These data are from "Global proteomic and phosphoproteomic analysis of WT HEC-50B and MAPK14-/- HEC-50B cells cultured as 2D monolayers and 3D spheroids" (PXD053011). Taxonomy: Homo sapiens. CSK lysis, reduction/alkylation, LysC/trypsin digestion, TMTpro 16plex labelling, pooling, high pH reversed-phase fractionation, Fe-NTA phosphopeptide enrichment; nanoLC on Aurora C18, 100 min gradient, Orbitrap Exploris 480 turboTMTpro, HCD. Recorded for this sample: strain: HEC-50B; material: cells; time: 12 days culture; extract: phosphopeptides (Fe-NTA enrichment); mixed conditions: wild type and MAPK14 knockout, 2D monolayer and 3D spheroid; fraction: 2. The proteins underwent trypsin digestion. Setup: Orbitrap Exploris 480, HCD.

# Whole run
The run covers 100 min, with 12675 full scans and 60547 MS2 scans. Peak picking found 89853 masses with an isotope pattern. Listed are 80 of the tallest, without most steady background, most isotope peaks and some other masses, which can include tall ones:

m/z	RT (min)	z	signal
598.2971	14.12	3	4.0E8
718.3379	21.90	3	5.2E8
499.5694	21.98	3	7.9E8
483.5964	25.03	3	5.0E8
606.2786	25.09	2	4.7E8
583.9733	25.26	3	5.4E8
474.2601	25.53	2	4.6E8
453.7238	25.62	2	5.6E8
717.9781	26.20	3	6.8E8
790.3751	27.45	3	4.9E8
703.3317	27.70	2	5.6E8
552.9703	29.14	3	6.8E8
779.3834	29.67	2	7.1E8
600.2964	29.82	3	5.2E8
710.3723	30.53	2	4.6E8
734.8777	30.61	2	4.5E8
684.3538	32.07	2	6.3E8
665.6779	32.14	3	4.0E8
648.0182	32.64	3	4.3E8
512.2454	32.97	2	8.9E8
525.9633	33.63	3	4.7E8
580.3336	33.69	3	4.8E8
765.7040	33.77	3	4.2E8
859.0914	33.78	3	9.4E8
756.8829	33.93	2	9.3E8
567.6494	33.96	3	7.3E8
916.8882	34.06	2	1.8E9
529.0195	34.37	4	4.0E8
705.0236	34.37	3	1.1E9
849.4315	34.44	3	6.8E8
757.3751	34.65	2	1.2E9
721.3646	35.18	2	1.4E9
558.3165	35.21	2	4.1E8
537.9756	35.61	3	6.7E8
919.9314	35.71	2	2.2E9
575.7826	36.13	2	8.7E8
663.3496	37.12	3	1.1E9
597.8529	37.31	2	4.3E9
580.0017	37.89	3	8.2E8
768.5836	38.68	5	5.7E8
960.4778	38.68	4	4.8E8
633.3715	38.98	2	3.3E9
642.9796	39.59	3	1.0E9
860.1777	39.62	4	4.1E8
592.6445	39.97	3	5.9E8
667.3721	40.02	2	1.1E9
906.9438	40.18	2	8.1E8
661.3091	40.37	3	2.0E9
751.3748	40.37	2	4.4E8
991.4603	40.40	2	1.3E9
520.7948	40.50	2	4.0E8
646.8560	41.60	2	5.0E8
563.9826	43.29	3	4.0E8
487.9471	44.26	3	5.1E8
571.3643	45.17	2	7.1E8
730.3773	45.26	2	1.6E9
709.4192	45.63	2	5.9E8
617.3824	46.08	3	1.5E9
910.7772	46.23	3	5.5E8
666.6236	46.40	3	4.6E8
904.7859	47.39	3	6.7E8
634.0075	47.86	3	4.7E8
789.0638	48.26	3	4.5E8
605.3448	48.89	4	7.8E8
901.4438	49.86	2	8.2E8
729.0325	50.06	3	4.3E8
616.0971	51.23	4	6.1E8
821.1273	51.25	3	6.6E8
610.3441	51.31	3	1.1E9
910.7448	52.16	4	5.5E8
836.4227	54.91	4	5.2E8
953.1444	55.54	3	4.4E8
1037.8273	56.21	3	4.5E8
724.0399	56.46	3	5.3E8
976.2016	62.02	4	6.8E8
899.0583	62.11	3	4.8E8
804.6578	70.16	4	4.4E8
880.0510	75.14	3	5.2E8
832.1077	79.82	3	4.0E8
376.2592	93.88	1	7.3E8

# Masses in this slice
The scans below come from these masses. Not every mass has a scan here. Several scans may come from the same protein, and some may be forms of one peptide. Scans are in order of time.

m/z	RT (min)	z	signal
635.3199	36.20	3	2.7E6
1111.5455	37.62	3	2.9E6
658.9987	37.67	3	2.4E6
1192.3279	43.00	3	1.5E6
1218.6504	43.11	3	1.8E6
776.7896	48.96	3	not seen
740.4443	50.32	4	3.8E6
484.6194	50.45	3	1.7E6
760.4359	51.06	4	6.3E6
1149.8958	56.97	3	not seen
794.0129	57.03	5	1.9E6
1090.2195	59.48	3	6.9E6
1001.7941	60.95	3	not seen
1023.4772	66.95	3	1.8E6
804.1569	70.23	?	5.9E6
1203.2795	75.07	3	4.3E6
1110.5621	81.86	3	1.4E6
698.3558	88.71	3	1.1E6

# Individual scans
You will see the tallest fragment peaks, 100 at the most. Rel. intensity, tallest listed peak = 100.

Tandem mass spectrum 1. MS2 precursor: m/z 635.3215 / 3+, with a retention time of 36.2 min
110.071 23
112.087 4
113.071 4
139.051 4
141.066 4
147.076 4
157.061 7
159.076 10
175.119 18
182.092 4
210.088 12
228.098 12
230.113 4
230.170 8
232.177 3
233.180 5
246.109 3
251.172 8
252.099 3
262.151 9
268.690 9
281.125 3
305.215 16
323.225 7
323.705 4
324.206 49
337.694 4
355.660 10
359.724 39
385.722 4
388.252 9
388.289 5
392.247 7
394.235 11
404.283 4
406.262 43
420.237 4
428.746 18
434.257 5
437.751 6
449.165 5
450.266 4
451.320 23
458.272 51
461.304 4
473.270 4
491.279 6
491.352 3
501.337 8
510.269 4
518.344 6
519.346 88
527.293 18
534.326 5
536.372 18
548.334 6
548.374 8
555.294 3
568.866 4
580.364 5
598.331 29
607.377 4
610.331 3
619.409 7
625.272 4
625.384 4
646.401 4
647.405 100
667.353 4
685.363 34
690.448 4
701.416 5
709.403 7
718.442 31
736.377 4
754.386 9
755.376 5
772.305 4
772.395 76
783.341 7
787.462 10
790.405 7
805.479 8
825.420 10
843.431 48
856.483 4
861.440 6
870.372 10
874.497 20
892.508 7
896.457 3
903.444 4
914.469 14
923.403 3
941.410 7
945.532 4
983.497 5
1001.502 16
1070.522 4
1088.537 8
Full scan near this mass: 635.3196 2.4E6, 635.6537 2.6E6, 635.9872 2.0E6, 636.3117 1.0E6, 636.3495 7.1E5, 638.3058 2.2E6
Peptide: (tmtpro)-TLQASSAASSAS(ph)PVSR
Assignment confidence: 0.99
Source protein: DNA repair protein XRCC1 (XRCC1, P18887)
Fragment matches:
112.087 → imm. R-NH3
141.066 → internal AS-H2O
159.076 → internal AS
175.119 → y1
228.098 → internal ASS-H2O
230.113 → internal SAA
246.109 → internal ASS
262.151 → y2
305.215 → intact tag
406.262 → b1
458.272 → y4
491.352 → a2
501.337 → b2-H2O
519.346 → b2
527.293 → y5-H3PO4
598.331 → y6-H3PO4
619.409 → a3
625.272 → y5
647.405 → b3
685.363 → y7-H3PO4
690.448 → a4
701.416 → b4-NH3
718.442 → b4
772.395 → y8-H3PO4
783.341 → y7
787.462 → b5-H2O
805.479 → b5
843.431 → y9-H3PO4
870.372 → y8
874.497 → b6-H2O
892.508 → b6
914.469 → y10-H3PO4
923.403 → y9-H2O
941.410 → y9
945.532 → b7-H2O
1001.502 → y11-H3PO4
1088.537 → y12-H3PO4

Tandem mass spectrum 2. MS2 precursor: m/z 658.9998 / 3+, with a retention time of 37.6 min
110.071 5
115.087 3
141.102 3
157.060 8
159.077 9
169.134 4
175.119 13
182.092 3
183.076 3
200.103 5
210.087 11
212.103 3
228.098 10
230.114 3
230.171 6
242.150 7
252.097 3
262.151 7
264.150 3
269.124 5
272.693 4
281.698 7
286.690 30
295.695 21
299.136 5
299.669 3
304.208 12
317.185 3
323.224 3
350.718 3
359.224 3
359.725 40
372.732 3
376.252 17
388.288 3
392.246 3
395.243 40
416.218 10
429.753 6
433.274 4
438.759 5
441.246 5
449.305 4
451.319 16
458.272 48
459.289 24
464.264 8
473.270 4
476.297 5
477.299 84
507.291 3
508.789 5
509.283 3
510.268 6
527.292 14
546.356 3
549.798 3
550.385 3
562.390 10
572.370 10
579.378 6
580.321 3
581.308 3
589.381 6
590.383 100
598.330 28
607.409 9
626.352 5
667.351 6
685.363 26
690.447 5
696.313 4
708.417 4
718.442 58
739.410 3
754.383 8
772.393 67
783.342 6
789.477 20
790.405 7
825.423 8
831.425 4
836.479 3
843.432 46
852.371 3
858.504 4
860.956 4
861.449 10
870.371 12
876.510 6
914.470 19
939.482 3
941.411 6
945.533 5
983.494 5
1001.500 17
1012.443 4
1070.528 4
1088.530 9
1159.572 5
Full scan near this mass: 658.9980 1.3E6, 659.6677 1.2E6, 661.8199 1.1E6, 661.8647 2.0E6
Against scan 1, this peptide measures about 71.03 Da heavier. The peaks in common include that scan's y1, y2, y4, y7, y8 and y9. Shifted by that mass: scan 1's b1 to 477.299 (b2 here), b2 to 590.383 (b3 here), b3 to 718.442 (b4 here), b4 to 789.477 (b5 here), b5 to 876.510 (b6 here).
Peptide: (tmtpro)-ATLQASSAASSAS(ph)PVSR
Assignment confidence: 0.99
Source protein: DNA repair protein XRCC1 (XRCC1, P18887)
Fragment matches:
159.077 → internal AS
175.119 → y1
200.103 → internal QA
212.103 → internal SAA-H2O
230.114 → internal SAA
242.150 → internal LQ
262.151 → y2
264.150 → y5-H3PO4^2
299.669 → y6-H3PO4^2
376.252 → b1
441.246 → y4-NH3
449.305 → a2
458.272 → y4
459.289 → b2-H2O
477.299 → b2
527.292 → y5-H3PO4
562.390 → a3
572.370 → b3-H2O
590.383 → b3
598.330 → y6-H3PO4
685.363 → y7-H3PO4
690.447 → a4
696.313 → y6
718.442 → b4
772.393 → y8-H3PO4
783.342 → y7
789.477 → b5
843.432 → y9-H3PO4
858.504 → b6-H2O
870.371 → y8
876.510 → b6
914.470 → y10-H3PO4
941.411 → y9
945.533 → b7-H2O
1001.500 → y11-H3PO4
1012.443 → y10
1088.530 → y12-H3PO4
1159.572 → y13-H3PO4

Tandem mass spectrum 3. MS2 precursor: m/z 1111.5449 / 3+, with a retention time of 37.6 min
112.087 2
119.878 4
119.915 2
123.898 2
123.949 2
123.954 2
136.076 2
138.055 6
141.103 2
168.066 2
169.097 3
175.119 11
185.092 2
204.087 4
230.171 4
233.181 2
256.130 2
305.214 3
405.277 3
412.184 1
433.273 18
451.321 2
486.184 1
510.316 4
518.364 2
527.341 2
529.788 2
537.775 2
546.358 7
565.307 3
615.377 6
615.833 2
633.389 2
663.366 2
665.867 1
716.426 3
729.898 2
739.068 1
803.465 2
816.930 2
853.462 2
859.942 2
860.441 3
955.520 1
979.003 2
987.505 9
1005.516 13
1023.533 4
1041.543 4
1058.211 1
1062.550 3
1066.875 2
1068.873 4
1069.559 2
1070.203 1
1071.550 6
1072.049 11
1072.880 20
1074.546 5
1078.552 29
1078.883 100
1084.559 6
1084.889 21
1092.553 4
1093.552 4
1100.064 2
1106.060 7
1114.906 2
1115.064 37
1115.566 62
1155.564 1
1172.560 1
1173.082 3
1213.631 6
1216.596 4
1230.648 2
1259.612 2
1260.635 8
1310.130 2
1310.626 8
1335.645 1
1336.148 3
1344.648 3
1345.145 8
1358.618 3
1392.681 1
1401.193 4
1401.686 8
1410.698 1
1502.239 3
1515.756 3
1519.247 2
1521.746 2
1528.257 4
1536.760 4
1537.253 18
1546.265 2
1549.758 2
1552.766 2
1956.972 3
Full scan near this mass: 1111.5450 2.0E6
Peptide: (tmtpro)-QLSTSSDS(ph)PAPASSSSQVTASTSQQPVRR selected as M+1
Assignment confidence: 0.70
Other contenders: (tmtpro)-QLST(ph)SSDSPAPASSSSQVTASTSQQPVRR selected as M+1 (prob. 0.10); (tmtpro)-QLS(ph)TSSDSPAPASSSSQVTASTSQQPVRR selected as M+1 (prob. 0.05)
The site of the modification is ambiguous.
Source protein: KAT8 regulatory NSL complex subunit 1 (KANSL1, Q7Z3B3)
Fragment matches, assuming the first:
112.087 → imm. R-NH3
175.119 → y1
256.130 → internal PAS
305.214 → intact tag
405.277 → a1
433.273 → b1
510.316 → y4-NH3
518.364 → a2
527.341 → y4
529.788 → y9^2
546.358 → b2
565.307 → y10^2
615.377 → b3-H2O
615.833 → y11^2
633.389 → b3
716.426 → b4-H2O
803.465 → b5-H2O
853.462 → y7-NH3
859.942 → y16^2
860.441 → y16^2 isotope
987.505 → y19^2
1005.516 → b7-H2O
1023.533 → b7
1041.543 → y9-NH3
1062.550 → y21-H2O^2
1071.550 → y21^2
1072.049 → y21^2 isotope
1078.552 → parent-H3PO4^3
1078.883 → parent-H3PO4^3 isotope
1092.553 → b8-H3PO4
1093.552 → b8-H3PO4 isotope
1106.060 → y22-H3PO4^2
1213.631 → y11-NH3
1230.648 → y11
1260.635 → b10-H3PO4
1344.648 → y27-H3PO4^2
1345.145 → y27-H3PO4^2 isotope
1358.618 → b10
1401.193 → y28-H3PO4^2
1401.686 → y28-H3PO4^2 isotope
1515.756 → b13-H3PO4
1956.972 → y19-NH3

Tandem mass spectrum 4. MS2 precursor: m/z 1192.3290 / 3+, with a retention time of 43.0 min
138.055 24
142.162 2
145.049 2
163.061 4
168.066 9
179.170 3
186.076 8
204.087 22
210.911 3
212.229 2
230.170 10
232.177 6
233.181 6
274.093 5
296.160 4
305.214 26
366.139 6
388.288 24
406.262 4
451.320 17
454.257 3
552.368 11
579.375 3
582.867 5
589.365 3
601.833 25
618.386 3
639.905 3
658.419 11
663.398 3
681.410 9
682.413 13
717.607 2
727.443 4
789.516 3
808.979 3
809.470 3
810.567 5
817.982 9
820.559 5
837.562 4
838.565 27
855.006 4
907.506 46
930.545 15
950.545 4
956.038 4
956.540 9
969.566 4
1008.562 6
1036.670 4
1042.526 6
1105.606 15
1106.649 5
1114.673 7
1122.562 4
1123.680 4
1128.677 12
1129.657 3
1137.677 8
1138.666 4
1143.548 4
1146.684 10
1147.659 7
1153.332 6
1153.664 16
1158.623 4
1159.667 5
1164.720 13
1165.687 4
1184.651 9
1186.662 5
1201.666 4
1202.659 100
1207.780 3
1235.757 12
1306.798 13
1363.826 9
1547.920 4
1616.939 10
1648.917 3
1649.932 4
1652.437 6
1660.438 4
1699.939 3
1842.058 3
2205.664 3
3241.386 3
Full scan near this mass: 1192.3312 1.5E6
Peptide: (tmtpro)-TK(tmtpro)PTQAAGPSS(ph)PQK(tmtpro)PPTPEETK(tmtpro) selected as M+1
Assignment confidence: 0.95
Source protein: DNA repair protein XRCC1 (XRCC1, P18887)
Fragment matches:
296.160 → internal PPT
305.214 → intact tag
406.262 → b1
451.320 → y1
454.257 → y5^2
552.368 → y2
582.867 → b5^2
601.833 → y8^2
618.386 → b6^2
658.419 → internal PQK(tmtpro)
663.398 → y3-H2O
681.410 → y3
682.413 → b8^2
809.470 → y9-NH3^2
810.567 → a2
817.982 → y9^2
820.559 → b2-H2O
838.565 → b2
907.506 → y5
930.545 → y11^2
1008.562 → y6
1036.670 → b4
1105.606 → y7
1137.677 → b14-H3PO4^2
1164.720 → b5
1184.651 → y8-H2O
1186.662 → b14^2
1202.659 → y8
1235.757 → b6
1306.798 → b7
1363.826 → b8
1616.939 → b11-H3PO4

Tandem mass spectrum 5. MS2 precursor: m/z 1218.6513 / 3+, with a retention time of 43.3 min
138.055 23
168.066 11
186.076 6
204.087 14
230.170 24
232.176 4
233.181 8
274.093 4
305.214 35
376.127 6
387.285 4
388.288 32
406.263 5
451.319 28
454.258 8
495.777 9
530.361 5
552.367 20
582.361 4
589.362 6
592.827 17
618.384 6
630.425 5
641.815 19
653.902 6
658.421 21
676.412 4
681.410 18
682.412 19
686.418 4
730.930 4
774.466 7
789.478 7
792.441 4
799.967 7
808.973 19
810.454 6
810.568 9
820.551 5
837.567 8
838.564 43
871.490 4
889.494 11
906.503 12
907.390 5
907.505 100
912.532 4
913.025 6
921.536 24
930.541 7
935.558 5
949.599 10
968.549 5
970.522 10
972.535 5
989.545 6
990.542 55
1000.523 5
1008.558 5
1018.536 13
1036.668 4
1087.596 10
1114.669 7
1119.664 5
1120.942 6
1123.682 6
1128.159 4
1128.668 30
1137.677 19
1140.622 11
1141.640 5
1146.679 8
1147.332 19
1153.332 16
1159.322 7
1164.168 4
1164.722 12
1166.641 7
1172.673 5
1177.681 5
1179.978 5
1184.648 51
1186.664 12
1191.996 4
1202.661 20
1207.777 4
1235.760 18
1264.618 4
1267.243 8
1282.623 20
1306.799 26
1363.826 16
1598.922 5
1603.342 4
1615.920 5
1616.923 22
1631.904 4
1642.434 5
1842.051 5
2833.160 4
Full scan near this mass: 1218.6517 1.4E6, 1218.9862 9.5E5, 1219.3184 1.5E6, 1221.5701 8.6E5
Peptide: (tmtpro)-TK(tmtpro)PTQAAGPSS(ph)PQK(tmtpro)PPT(ph)PEETK(tmtpro)
Assignment confidence: 0.95
Source protein: DNA repair protein XRCC1 (XRCC1, P18887)
Fragment matches:
305.214 → intact tag
376.127 → internal PPT(ph)
406.263 → b1
451.319 → y1
454.258 → y5^2
495.777 → y6-H3PO4^2
530.361 → internal K(tmtpro)P
552.367 → y2
592.827 → y8-H3PO4^2
618.384 → b6^2
641.815 → y8^2
653.902 → b7^2
658.421 → internal PQK(tmtpro)
681.410 → y3
682.412 → b8^2
792.441 → y4-H2O
808.973 → b11-H3PO4^2
810.454 → y4
810.568 → a2
820.551 → b2-H2O
838.564 → b2
889.494 → y5-H2O
907.505 → y5
990.542 → y6-H3PO4
1036.668 → b4
1087.596 → y7-H3PO4
1137.677 → b14-H3PO4^2
1164.722 → b5
1184.648 → y8-H3PO4
1186.664 → b14^2
1235.760 → b6
1264.618 → y8-H2O
1282.623 → y8
1306.799 → b7
1363.826 → b8
1616.923 → b11-H3PO4
1842.051 → b13-H3PO4

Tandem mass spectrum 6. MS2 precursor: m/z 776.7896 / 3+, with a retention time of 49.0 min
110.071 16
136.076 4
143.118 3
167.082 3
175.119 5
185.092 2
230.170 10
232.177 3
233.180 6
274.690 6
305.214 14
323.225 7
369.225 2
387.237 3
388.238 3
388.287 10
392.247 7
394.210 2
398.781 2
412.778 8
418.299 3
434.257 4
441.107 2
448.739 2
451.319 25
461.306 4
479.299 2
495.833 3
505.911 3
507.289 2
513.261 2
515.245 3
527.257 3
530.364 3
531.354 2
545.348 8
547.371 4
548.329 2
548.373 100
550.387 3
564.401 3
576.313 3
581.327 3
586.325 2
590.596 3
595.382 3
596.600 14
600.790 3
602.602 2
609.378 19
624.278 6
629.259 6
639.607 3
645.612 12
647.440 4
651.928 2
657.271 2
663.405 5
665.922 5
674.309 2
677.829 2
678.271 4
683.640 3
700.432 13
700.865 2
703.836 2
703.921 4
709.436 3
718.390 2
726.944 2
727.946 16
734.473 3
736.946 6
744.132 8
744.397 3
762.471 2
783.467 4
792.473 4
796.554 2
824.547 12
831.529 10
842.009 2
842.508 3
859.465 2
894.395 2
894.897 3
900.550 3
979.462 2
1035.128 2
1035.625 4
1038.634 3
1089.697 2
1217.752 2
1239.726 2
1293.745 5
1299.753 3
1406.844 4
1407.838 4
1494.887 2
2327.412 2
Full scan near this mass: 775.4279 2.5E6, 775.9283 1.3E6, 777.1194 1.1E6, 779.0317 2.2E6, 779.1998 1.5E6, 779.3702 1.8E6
Peptide: (tmtpro)-SK(tmtpro)PPAQLS(ph)PSVPK(tmtpro)
Assignment confidence: 0.99
Source protein: DNA repair protein XRCC1 (XRCC1, P18887)
Fragment matches:
167.082 → internal PS-H2O
185.092 → internal PS
274.690 → y2^2
305.214 → intact tag
392.247 → b1
394.210 → internal PPAQ
412.778 → b2^2
451.319 → y1
461.306 → b3^2
507.289 → internal PPAQL
530.364 → y2-H2O
545.348 → b5^2
548.373 → y2
609.378 → b6^2
647.440 → y3
665.922 → b7^2
700.432 → b8-H3PO4^2
703.921 → y11-H3PO4^2
734.473 → y4
744.132 → parent-H3PO4^3
744.397 → y11-NH3^2
792.473 → b10-H3PO4^2
796.554 → a2
824.547 → b2
831.529 → y5
842.009 → b11-H3PO4^2
842.508 → b11-H3PO4^2 isotope
900.550 → y6-H3PO4
1089.697 → b5
1217.752 → b6
1406.844 → y11-H3PO4
1407.838 → y11-H3PO4 isotope

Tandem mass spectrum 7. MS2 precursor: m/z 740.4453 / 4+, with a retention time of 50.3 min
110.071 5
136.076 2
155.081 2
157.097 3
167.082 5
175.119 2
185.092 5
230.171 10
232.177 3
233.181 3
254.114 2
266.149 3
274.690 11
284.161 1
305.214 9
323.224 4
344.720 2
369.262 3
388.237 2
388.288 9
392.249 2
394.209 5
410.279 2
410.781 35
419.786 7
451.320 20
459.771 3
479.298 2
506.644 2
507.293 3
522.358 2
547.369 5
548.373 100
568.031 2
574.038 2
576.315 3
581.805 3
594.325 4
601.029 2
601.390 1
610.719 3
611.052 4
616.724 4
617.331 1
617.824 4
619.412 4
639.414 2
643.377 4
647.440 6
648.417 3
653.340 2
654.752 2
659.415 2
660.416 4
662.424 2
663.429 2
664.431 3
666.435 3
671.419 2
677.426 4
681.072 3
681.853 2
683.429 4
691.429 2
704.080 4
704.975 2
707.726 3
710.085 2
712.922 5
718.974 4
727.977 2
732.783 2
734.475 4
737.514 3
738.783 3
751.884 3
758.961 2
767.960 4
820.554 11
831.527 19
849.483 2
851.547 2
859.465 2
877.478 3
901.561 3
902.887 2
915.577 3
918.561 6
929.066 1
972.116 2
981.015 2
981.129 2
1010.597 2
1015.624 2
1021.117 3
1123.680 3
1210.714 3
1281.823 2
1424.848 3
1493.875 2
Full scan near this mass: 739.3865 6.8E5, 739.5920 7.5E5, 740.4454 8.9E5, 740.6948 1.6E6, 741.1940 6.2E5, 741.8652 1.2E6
Relative to scan 6, the neutral mass is about 630.41 Da heavier. Shared peaks include scan 6's y1, y2, y2^2, y3, y4 and y5.
Peptide: (tmtpro)-K(tmtpro)T(ph)PSK(tmtpro)PPAQLSPSVPK(tmtpro)
Assignment confidence: 0.99
Source protein: DNA repair protein XRCC1 (XRCC1, P18887)
Fragment matches:
157.097 → internal PS-CO
167.082 → internal PS-H2O
185.092 → internal PS
266.149 → internal PPA
274.690 → y2^2
284.161 → internal PSV
305.214 → intact tag
369.262 → b1^2
394.209 → internal PPAQ
410.781 → b2-H3PO4^2
451.320 → y1
459.771 → b2^2
507.293 → internal PPAQL
548.373 → y2
594.325 → internal PPAQLS
643.377 → b9^3
647.440 → y3
681.072 → b10^3
710.085 → b11^3
712.922 → y11^2
718.974 → b5-H3PO4^2
734.475 → y4
737.514 → b1
758.961 → b5-H2O^2
767.960 → b5^2
820.554 → b2-H3PO4
831.527 → y5
851.547 → b8-H3PO4^2
915.577 → b9-H3PO4^2
918.561 → y6
929.066 → y12^2
972.116 → b10-H3PO4^2
1015.624 → b11-H3PO4^2
1021.117 → b10^2
1424.848 → y11

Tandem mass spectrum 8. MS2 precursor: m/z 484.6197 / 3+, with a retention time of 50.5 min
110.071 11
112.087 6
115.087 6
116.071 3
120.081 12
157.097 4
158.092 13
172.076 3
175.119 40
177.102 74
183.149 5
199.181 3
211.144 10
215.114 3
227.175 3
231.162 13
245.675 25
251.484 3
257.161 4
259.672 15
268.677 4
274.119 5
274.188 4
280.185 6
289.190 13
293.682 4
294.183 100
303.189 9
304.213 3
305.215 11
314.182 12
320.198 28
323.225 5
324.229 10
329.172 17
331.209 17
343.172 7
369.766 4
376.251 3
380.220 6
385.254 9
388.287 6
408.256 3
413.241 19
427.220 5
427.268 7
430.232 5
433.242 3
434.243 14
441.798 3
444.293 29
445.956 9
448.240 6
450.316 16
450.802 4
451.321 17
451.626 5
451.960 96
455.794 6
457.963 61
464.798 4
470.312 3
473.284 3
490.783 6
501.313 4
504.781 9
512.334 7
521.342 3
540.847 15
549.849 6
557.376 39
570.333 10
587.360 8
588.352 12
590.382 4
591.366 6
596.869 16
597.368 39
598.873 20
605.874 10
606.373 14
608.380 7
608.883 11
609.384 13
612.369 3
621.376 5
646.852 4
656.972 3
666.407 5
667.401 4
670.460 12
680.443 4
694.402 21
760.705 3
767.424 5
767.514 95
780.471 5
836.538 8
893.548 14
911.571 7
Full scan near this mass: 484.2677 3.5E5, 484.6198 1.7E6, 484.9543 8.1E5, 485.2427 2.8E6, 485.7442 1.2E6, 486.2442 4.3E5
Peptide: (tmtpro)-RGS(ph)PLLIGVR
Assignment confidence: 0.99
Source protein: Glutamine--fructose-6-phosphate aminotransferase [isomerizing] 1 (GFPT1, Q06210) (or a close relative)
Fragment matches:
112.087 → imm. R-NH3
157.097 → internal GV
158.092 → y1-NH3
175.119 → y1
183.149 → internal PL-CO
199.181 → internal LL-CO
211.144 → internal PL
227.175 → internal LL
231.162 → b1^2
257.161 → y2-NH3
259.672 → b2^2
274.188 → y2
294.183 → b3-H3PO4^2
305.215 → intact tag
314.182 → y3-NH3
324.229 → internal PLL
331.209 → y3
343.172 → b3^2
427.268 → y4-NH3
444.293 → y4
448.240 → b5^2
451.960 → parent-H3PO4^3
455.794 → b6-H3PO4^2
501.313 → b2-NH3
504.781 → b6^2
512.334 → b7-H3PO4^2
540.847 → b8-H3PO4^2
557.376 → y5
587.360 → b3-H3PO4
590.382 → b9-H3PO4^2
670.460 → y6
767.514 → y7
836.538 → y8-H3PO4

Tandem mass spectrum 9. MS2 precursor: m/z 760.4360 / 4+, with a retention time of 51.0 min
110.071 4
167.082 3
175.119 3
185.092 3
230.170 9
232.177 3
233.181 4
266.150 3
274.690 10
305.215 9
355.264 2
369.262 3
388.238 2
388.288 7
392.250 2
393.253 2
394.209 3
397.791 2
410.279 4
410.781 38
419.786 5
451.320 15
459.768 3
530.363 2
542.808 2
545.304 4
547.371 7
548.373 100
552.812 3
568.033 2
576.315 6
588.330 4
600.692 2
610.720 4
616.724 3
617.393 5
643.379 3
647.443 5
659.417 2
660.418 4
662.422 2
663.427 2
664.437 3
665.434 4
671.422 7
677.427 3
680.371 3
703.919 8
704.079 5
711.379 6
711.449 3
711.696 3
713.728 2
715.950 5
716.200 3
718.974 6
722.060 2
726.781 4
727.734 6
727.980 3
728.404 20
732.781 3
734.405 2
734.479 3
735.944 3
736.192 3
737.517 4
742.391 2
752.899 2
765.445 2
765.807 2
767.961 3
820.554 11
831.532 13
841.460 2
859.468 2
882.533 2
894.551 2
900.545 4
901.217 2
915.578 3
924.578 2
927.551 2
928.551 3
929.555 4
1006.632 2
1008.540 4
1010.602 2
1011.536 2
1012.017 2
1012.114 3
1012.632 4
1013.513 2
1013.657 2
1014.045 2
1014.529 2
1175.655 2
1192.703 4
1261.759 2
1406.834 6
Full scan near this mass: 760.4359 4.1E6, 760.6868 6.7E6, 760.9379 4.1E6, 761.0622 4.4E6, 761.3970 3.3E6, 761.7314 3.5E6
Relative to scan 7, the neutral mass is about 79.96 Da heavier. Recurring here: that scan's b5^2, b9^3, y1, y2, y2^2, y3, y4 and y5. Shifted by that mass, divided by the ion's charge: that scan's y11^2 to 752.899.
Peptide: (tmtpro)-K(tmtpro)T(ph)PSK(tmtpro)PPAQLS(ph)PSVPK(tmtpro)
Assignment confidence: 0.99
Source protein: DNA repair protein XRCC1 (XRCC1, P18887)
Fragment matches:
167.082 → internal PS-H2O
185.092 → internal PS
266.150 → internal PPA
274.690 → y2^2
305.215 → intact tag
369.262 → b1^2
394.209 → internal PPAQ
410.781 → b2-H3PO4^2
451.320 → y1
459.768 → b2^2
530.363 → y2-H2O
542.808 → b4-H2O^2
548.373 → y2
600.692 → b8^3
617.393 → internal PSK(tmtpro)
643.379 → b9^3
647.443 → y3
703.919 → y11-H3PO4^2
718.974 → b5-H3PO4^2
734.479 → y4
735.944 → parent-H3PO4^4
736.192 → parent-H3PO4^4 isotope
737.517 → b1
752.899 → y11^2
767.961 → b5^2
820.554 → b2-H3PO4
831.532 → y5
882.533 → internal PSK(tmtpro)PPA
900.545 → b8^2
915.578 → b9-H3PO4^2
1012.114 → b10-H2O^2
1406.834 → y11-H3PO4

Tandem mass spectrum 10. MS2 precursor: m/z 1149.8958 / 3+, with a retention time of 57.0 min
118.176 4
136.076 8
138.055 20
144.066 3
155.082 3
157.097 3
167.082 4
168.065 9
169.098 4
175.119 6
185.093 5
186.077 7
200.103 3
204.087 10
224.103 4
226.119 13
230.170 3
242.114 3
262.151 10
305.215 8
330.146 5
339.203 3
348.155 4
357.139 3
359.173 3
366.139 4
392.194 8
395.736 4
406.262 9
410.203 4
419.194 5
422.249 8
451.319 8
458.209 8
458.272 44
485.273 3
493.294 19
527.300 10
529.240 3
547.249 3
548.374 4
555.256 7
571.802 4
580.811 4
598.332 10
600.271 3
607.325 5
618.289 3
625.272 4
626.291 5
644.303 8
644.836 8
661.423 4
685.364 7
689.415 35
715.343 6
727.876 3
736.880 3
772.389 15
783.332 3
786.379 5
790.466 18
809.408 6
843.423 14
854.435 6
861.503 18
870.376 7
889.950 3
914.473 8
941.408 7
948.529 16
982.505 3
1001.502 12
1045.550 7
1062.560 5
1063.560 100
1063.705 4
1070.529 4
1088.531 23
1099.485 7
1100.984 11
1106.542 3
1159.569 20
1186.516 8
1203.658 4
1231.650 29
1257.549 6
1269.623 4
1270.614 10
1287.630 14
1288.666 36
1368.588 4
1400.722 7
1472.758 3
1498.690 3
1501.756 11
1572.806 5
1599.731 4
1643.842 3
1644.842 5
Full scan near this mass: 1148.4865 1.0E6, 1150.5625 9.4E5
Against scan 2, this peptide measures about 1472.69 Da heavier. The peaks in common include scan 2's y1, y2, y4, y7, y8 and y9.
Peptide: (tmtpro)-TSPVTASDPAGPSYAAATLQASSAASSAS(ph)PVSR
Assignment confidence: 0.99
Source protein: DNA repair protein XRCC1 (XRCC1, P18887)
Fragment matches:
136.076 → imm. Y
155.082 → internal GP
157.097 → internal SP-CO
167.082 → internal SP-H2O
169.098 → internal PA
175.119 → y1
185.093 → internal SP
200.103 → internal QA
224.103 → internal GPS-H2O
226.119 → internal PAG
242.114 → internal GPS
262.151 → y2
305.215 → intact tag
330.146 → internal PSY-H2O
348.155 → internal PSY
406.262 → b1
410.203 → internal PAGPS
419.194 → internal PSYA
458.272 → y4
493.294 → b2
527.300 → y5-H3PO4
598.332 → y6-H3PO4
625.272 → y5
661.423 → a4
685.364 → y7-H3PO4
689.415 → b4
772.389 → y8-H3PO4
783.332 → y7
790.466 → b5
843.423 → y9-H3PO4
861.503 → b6
870.376 → y8
914.473 → y10-H3PO4
941.408 → y9
948.529 → b7
1001.502 → y11-H3PO4
1045.550 → b8-H2O
1063.560 → b8
1088.531 → y12-H3PO4
1099.485 → y11
1159.569 → y13-H3PO4
1186.516 → y12
1203.658 → a10
1231.650 → b10
1257.549 → y13
1287.630 → y14-H3PO4
1288.666 → b11
1368.588 → y14-NH3
1400.722 → y15-H3PO4
1472.758 → b13
1498.690 → y15
1501.756 → y16-H3PO4
1572.806 → y17-H3PO4
1599.731 → y16
1643.842 → y18-H3PO4
1644.842 → y18-H3PO4 isotope

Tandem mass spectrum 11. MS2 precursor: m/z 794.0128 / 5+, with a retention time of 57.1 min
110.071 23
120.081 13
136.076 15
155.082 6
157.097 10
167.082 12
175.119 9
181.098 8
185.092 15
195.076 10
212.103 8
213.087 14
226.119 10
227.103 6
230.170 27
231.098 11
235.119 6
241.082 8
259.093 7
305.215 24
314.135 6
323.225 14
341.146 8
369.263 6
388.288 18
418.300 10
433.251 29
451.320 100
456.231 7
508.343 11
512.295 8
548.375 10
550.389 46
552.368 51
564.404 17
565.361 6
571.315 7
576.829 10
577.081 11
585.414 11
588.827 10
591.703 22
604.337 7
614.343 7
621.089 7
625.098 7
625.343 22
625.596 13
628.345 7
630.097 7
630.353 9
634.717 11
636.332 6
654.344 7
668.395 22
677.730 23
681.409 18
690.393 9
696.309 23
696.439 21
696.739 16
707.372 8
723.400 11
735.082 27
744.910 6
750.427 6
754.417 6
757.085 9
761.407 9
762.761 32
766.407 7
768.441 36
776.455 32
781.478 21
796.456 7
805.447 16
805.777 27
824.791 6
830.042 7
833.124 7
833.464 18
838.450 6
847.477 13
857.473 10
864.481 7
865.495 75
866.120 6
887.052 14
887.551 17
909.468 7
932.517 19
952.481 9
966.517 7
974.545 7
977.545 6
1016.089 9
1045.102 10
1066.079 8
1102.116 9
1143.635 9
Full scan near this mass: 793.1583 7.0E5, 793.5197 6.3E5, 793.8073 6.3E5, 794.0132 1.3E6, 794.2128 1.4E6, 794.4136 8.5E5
Peptide: (tmtpro)-K(tmtpro)K(tmtpro)PFMLDEEGDT(ph)QTEETQPSETK(tmtpro) selected as M+1
Assignment confidence: 0.65
Other contenders: (tmtpro)-K(tmtpro)K(tmtpro)PFMLDEEGDTQTEET(ph)QPSETK(tmtpro) selected as M+1 (prob. 0.15); (tmtpro)-K(tmtpro)K(tmtpro)PFMLDEEGDTQT(ph)EETQPSETK(tmtpro) selected as M+1 (prob. 0.15)
The site of the modification is ambiguous.
Source protein: Eukaryotic translation initiation factor 2 subunit 2 (EIF2S2, P20042)
Fragment matches, assuming the first:
120.081 → imm. F
305.215 → intact tag
314.135 → internal PSE
369.263 → b1^2
433.251 → y5^2
451.320 → y1
552.368 → y2
585.414 → b2^2
591.703 → b7^3
634.717 → b8^3
677.730 → b9^3
681.409 → y3
696.739 → b10^3
735.082 → b11^3
750.427 → y4-H2O
768.441 → y4
847.477 → y5-H2O
865.495 → y5
887.052 → b7^2
887.551 → b7^2 isotope
1016.089 → b9^2
1102.116 → b11^2
1143.635 → b12-H3PO4^2

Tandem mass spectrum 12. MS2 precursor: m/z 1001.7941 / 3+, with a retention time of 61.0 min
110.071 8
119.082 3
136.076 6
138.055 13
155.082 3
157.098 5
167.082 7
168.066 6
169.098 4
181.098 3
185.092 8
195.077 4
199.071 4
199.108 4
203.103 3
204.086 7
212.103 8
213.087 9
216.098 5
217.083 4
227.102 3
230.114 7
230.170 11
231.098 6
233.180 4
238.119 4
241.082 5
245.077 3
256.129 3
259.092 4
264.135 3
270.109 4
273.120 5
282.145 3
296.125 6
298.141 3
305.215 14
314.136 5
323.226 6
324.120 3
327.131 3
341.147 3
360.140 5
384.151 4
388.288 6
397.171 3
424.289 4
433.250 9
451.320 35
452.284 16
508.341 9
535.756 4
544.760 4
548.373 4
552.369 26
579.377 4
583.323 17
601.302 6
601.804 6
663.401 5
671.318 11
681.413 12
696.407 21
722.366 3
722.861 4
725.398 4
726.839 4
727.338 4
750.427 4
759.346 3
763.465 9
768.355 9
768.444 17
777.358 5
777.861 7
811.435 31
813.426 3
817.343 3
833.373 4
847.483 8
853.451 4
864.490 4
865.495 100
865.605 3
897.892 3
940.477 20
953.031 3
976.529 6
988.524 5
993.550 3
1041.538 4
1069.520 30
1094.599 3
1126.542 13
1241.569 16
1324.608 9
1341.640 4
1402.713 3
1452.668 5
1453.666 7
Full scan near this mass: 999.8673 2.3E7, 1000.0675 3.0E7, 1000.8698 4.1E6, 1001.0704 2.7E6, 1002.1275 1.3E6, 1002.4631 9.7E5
Peptide: (tmtpro)-FMLDEEGDT(ph)QTEETQPSETK(tmtpro)
Assignment confidence: 0.75
Other contenders: (tmtpro)-FMLDEEGDTQT(ph)EETQPSETK(tmtpro) (prob. 0.20)
The site of the modification is ambiguous.
Source protein: Eukaryotic translation initiation factor 2 subunit 2 (EIF2S2, P20042)
Fragment matches, assuming the first:
157.098 → internal PS-CO
167.082 → internal PS-H2O
185.092 → internal PS
199.071 → internal SE-H2O
203.103 → internal TE-CO
212.103 → internal QT-H2O
213.087 → internal TE-H2O
217.083 → internal SE
230.114 → internal QT
231.098 → internal TE
241.082 → internal EE-H2O
245.077 → internal DE
259.092 → internal EE
296.125 → internal PSE-H2O
305.215 → intact tag
314.136 → internal PSE
360.140 → internal TEE
424.289 → a1
433.250 → y5^2
451.320 → y1
452.284 → b1
552.369 → y2
583.323 → b2
663.401 → y3-H2O
681.413 → y3
696.407 → b3
750.427 → y4-H2O
768.444 → y4
811.435 → b4
847.483 → y5-H2O
865.495 → y5
940.477 → b5
976.529 → y6-NH3
993.550 → y6
1069.520 → b6
1094.599 → y7
1126.542 → b7
1241.569 → b8
1324.608 → b9-H3PO4
1452.668 → b10-H3PO4
1453.666 → b10-H3PO4 isotope

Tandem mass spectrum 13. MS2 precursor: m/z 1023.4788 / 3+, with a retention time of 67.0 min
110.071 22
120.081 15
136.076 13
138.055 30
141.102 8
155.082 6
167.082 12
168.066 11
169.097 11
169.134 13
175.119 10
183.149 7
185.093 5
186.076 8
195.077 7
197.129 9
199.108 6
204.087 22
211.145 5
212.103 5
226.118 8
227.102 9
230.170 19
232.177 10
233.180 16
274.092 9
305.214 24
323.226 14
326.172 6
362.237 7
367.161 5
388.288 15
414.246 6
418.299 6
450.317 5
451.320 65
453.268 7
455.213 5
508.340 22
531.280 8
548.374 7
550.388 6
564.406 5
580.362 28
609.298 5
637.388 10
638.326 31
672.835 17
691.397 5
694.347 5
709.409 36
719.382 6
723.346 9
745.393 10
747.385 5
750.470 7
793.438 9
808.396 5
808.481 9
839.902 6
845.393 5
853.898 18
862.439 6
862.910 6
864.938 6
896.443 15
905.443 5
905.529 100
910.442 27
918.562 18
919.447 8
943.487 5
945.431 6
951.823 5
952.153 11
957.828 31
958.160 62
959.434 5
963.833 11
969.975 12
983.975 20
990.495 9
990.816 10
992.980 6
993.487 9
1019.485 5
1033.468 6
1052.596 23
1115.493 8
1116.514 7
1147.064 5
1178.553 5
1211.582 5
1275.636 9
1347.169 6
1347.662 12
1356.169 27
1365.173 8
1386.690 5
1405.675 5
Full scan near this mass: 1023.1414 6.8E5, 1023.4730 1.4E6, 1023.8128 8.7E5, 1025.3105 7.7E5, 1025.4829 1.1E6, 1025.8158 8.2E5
Peptide: (tmtpro)-GSC(cam)NLS(ph)RVDS(ph)TTC(cam)LFPVEEK(tmtpro) selected as M+1
Assignment confidence: 0.50
Other contenders: (tmtpro)-GSC(cam)NLS(ph)RVDSTT(ph)C(cam)LFPVEEK(tmtpro) selected as M+1 (prob. 0.25); (tmtpro)-GSC(cam)NLS(ph)RVDST(ph)TC(cam)LFPVEEK(tmtpro) selected as M+1 (prob. 0.25)
The site of the modification is ambiguous.
Source protein: Glutamine--fructose-6-phosphate aminotransferase [isomerizing] 1 (GFPT1, Q06210)
Fragment matches, assuming the first:
120.081 → imm. F
305.214 → intact tag
326.172 → internal PVE
362.237 → b1
451.320 → y1
453.268 → y5^2
455.213 → internal PVEE
531.280 → b7-H3PO4^2
580.362 → y2
609.298 → b3
638.326 → b9-H3PO4^2
691.397 → y3-H2O
709.409 → y3
723.346 → b4
808.481 → y4
905.443 → b6-H3PO4
905.529 → y5
959.434 → b14-H3PO4^2
990.495 → parent-H3PO4^3
1052.596 → y6
1116.514 → y15^2
1275.636 → b9-H3PO4

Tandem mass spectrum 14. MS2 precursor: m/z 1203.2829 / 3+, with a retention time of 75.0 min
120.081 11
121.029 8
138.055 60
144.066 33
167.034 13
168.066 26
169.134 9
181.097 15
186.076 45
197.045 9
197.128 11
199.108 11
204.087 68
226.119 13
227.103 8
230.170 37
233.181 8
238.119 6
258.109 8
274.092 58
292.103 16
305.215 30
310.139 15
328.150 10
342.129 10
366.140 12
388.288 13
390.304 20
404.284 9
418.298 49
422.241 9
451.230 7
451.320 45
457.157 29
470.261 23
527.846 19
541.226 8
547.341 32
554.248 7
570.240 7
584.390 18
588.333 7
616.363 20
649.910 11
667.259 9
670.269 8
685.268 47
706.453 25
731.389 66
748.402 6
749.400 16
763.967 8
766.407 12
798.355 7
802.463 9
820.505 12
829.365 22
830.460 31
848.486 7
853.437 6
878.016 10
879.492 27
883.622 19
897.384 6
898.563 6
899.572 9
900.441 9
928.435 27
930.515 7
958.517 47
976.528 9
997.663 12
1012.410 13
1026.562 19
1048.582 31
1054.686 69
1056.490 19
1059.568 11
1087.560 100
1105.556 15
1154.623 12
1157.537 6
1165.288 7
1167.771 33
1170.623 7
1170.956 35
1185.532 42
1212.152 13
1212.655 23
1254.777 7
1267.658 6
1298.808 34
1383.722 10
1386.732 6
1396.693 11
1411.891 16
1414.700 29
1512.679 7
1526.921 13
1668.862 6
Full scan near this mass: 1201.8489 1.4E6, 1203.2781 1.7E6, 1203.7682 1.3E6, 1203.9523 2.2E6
Peptide: (tmtpro)-IES(ph)DVQEPTEPEDDLDIMLGNK(tmtpro)K(tmtpro)
Assignment confidence: 0.99
Source protein: Eukaryotic translation initiation factor 2 subunit 2 (EIF2S2, P20042)
Fragment matches:
181.097 → internal PT-H2O
199.108 → internal PT
227.103 → internal EP
258.109 → internal QE
305.215 → intact tag
310.139 → internal EPT-H2O
328.150 → internal EPT
342.129 → internal PED
390.304 → a1
418.298 → b1
451.320 → y1
457.157 → internal PEDD
527.846 → y4^2
547.341 → b2
554.248 → internal PTEPE
570.240 → internal PEDDL
584.390 → y5^2
616.363 → b3-H3PO4
649.910 → y6^2
685.268 → internal PEDDLD
706.453 → y7^2
731.389 → b4-H3PO4
763.967 → y8^2
820.505 → y9^2
829.365 → b4
830.460 → b5-H3PO4
878.016 → y10^2
883.622 → y2
900.441 → a5
928.435 → b5
958.517 → b6-H3PO4
997.663 → y3
1048.582 → y13^2
1054.686 → y4
1056.490 → b6
1087.560 → b7-H3PO4
1154.623 → y15-H2O^2
1157.537 → a7
1167.771 → y5
1170.623 → parent-H3PO4^3
1185.532 → b7
1212.152 → y16^2
1212.655 → y16^2 isotope
1267.658 → y17-H2O^2
1298.808 → y6
1411.891 → y7
1414.700 → b10-H3PO4
1512.679 → b10
1526.921 → y8

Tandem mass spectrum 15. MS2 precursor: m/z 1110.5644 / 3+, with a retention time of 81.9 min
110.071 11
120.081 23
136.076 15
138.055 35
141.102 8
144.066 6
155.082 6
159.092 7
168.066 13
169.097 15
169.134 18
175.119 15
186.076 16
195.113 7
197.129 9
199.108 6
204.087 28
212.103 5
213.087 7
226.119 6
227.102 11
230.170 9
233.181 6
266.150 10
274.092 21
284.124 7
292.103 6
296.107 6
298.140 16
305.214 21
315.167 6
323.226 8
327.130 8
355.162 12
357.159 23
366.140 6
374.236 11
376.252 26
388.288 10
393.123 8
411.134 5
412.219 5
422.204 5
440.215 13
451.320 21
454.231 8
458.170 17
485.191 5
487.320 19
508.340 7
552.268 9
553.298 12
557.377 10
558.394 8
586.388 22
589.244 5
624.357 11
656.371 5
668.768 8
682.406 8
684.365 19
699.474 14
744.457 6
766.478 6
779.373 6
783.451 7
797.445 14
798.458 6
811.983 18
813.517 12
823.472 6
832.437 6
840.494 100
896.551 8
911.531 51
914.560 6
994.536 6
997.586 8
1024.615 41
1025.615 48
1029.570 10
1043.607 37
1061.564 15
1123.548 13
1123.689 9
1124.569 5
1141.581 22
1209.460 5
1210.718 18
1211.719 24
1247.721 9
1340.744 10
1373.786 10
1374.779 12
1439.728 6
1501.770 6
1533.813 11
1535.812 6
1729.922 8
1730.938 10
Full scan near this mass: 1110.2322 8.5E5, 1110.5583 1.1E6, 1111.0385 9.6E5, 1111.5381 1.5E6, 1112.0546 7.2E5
Peptide: (tmtpro)-S(ph)LVLNTEPAEC(cam)PVC(cam)YSVLAPGEAVVLR selected as M+2
Assignment confidence: 0.99
Source protein: RanBP-type and C3HC4-type zinc finger-containing protein 1 (RBCK1, Q9BYM8)
Fragment matches:
136.076 → imm. Y
175.119 → y1
226.119 → internal APG
284.124 → internal PGE
298.140 → internal EPA
305.214 → intact tag
355.162 → internal APGE
357.159 → internal C(cam)PV
393.123 → internal C(cam)YS-H2O
411.134 → internal C(cam)YS
454.231 → internal PGEAV
458.170 → internal PAEC(cam)
487.320 → b2-H3PO4
553.298 → internal PGEAVV
557.377 → y5
586.388 → b3-H3PO4
656.371 → a3
684.365 → b3
699.474 → b4-H3PO4
797.445 → b4
813.517 → b5-H3PO4
823.472 → y8-NH3
840.494 → y8
911.531 → y9
914.560 → b6-H3PO4
994.536 → b6-H2O
1024.615 → y10
1025.615 → y10 isotope
1043.607 → b7-H3PO4
1123.689 → y11
1124.569 → b7-NH3
1141.581 → b7
1210.718 → y12
1211.719 → y12 isotope
1340.744 → b10-H3PO4
1373.786 → y13
1374.779 → y13 isotope
1533.813 → y14
1729.922 → y16
1730.938 → y16 isotope

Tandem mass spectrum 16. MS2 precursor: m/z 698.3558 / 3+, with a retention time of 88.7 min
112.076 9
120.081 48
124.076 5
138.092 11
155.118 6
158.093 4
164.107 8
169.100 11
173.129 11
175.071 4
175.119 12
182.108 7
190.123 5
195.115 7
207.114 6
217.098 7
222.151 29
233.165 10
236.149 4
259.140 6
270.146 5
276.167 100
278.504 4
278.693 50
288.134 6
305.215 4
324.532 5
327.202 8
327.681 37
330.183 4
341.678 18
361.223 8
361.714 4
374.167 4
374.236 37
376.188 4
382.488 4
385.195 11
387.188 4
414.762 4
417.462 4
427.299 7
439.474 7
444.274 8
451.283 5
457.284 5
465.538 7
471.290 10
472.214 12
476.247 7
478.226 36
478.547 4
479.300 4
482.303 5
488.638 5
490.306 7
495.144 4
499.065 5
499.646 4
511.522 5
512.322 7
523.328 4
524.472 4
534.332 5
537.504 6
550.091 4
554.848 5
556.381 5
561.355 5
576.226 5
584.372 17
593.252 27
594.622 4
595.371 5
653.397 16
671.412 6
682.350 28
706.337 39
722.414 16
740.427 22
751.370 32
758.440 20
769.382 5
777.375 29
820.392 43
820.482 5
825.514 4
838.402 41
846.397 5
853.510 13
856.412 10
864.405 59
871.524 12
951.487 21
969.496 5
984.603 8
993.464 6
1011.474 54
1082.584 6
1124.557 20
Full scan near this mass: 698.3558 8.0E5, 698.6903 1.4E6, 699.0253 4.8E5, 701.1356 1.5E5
Peptide: (tmtpro)-S(ph)PLSSILFSALDSDTR
Assignment confidence: 0.99
Source protein: KAT8 regulatory NSL complex subunit 1 (KANSL1, Q7Z3B3)
Fragment matches:
120.081 → imm. F
158.093 → y1-NH3
175.071 → internal SS
175.119 → y1
259.140 → y2-NH3
276.167 → y2
305.215 → intact tag
374.167 → y3-NH3
387.188 → internal SALD
471.290 → b2-H3PO4
472.214 → b1
478.226 → y4
576.226 → y5-NH3
584.372 → b3-H3PO4
593.252 → y5
671.412 → b4-H3PO4
682.350 → b3
706.337 → y6
751.370 → b4-H2O
758.440 → b5-H3PO4
769.382 → b4
777.375 → y7
838.402 → b5-H2O
846.397 → y8-H2O
856.412 → b5
864.405 → y8
871.524 → b6-H3PO4
951.487 → b6-H2O
969.496 → b6
984.603 → b7-H3PO4
993.464 → y9-H2O
1011.474 → y9
1082.584 → b7
1124.557 → y10

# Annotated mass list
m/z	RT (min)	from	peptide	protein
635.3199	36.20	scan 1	(tmtpro)-TLQASSAASSAS(ph)PVSR	XRCC1
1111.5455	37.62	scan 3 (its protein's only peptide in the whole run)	(tmtpro)-QLSTSSDS(ph)PAPASSSSQVTASTSQQPVRR selected as M+1 (site uncertain)	KANSL1 (rests on one peptide)
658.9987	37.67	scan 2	(tmtpro)-ATLQASSAASSAS(ph)PVSR	XRCC1
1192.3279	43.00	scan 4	(tmtpro)-TK(tmtpro)PTQAAGPSS(ph)PQK(tmtpro)PPTPEETK(tmtpro) selected as M+1	XRCC1
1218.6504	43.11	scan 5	(tmtpro)-TK(tmtpro)PTQAAGPSS(ph)PQK(tmtpro)PPT(ph)PEETK(tmtpro)	XRCC1
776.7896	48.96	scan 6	(tmtpro)-SK(tmtpro)PPAQLS(ph)PSVPK(tmtpro)	XRCC1
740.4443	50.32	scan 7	(tmtpro)-K(tmtpro)T(ph)PSK(tmtpro)PPAQLSPSVPK(tmtpro)	XRCC1
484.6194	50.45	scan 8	(tmtpro)-RGS(ph)PLLIGVR	GFPT1 (or a close relative)
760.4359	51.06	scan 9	(tmtpro)-K(tmtpro)T(ph)PSK(tmtpro)PPAQLS(ph)PSVPK(tmtpro)	XRCC1
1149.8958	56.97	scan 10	(tmtpro)-TSPVTASDPAGPSYAAATLQASSAASSAS(ph)PVSR	XRCC1
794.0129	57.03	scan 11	(tmtpro)-K(tmtpro)K(tmtpro)PFMLDEEGDT(ph)QTEETQPSETK(tmtpro) selected as M+1 (site uncertain)	EIF2S2
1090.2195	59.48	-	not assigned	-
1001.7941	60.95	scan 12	(tmtpro)-FMLDEEGDT(ph)QTEETQPSETK(tmtpro) (site uncertain)	EIF2S2
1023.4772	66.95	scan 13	(tmtpro)-GSC(cam)NLS(ph)RVDS(ph)TTC(cam)LFPVEEK(tmtpro) selected as M+1 (site uncertain)	GFPT1
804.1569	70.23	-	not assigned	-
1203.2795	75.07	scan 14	(tmtpro)-IES(ph)DVQEPTEPEDDLDIMLGNK(tmtpro)K(tmtpro)	EIF2S2
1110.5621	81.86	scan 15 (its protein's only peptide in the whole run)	(tmtpro)-S(ph)LVLNTEPAEC(cam)PVC(cam)YSVLAPGEAVVLR selected as M+2	RBCK1 (rests on one peptide)
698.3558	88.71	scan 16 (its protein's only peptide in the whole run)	(tmtpro)-S(ph)PLSSILFSALDSDTR	KANSL1 (rests on one peptide)

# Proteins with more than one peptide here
- Scans 1, 2, 4, 5, 6, 7, 9 and 10: 6 peptides of DNA repair protein XRCC1 (XRCC1, P18887). These scans cover residues 198-230, 256-271 and 437-458 of its 633 residues.
- Scans 3 and 16: 2 peptides of KAT8 regulatory NSL complex subunit 1 (KANSL1, Q7Z3B3). These scans cover residues 268-283 and 825-853 of its 1105 residues.
- Scans 8 and 13: 2 peptides of Glutamine--fructose-6-phosphate aminotransferase [isomerizing] 1 (GFPT1, Q06210). These scans cover residues 203-212 and 252-271 of its 699 residues. 1 of the peptides could also come from a close relative.
- Scans 11, 12 and 14: 3 peptides of Eukaryotic translation initiation factor 2 subunit 2 (EIF2S2, P20042). These scans cover residues 20-42 and 103-125 of its 333 residues.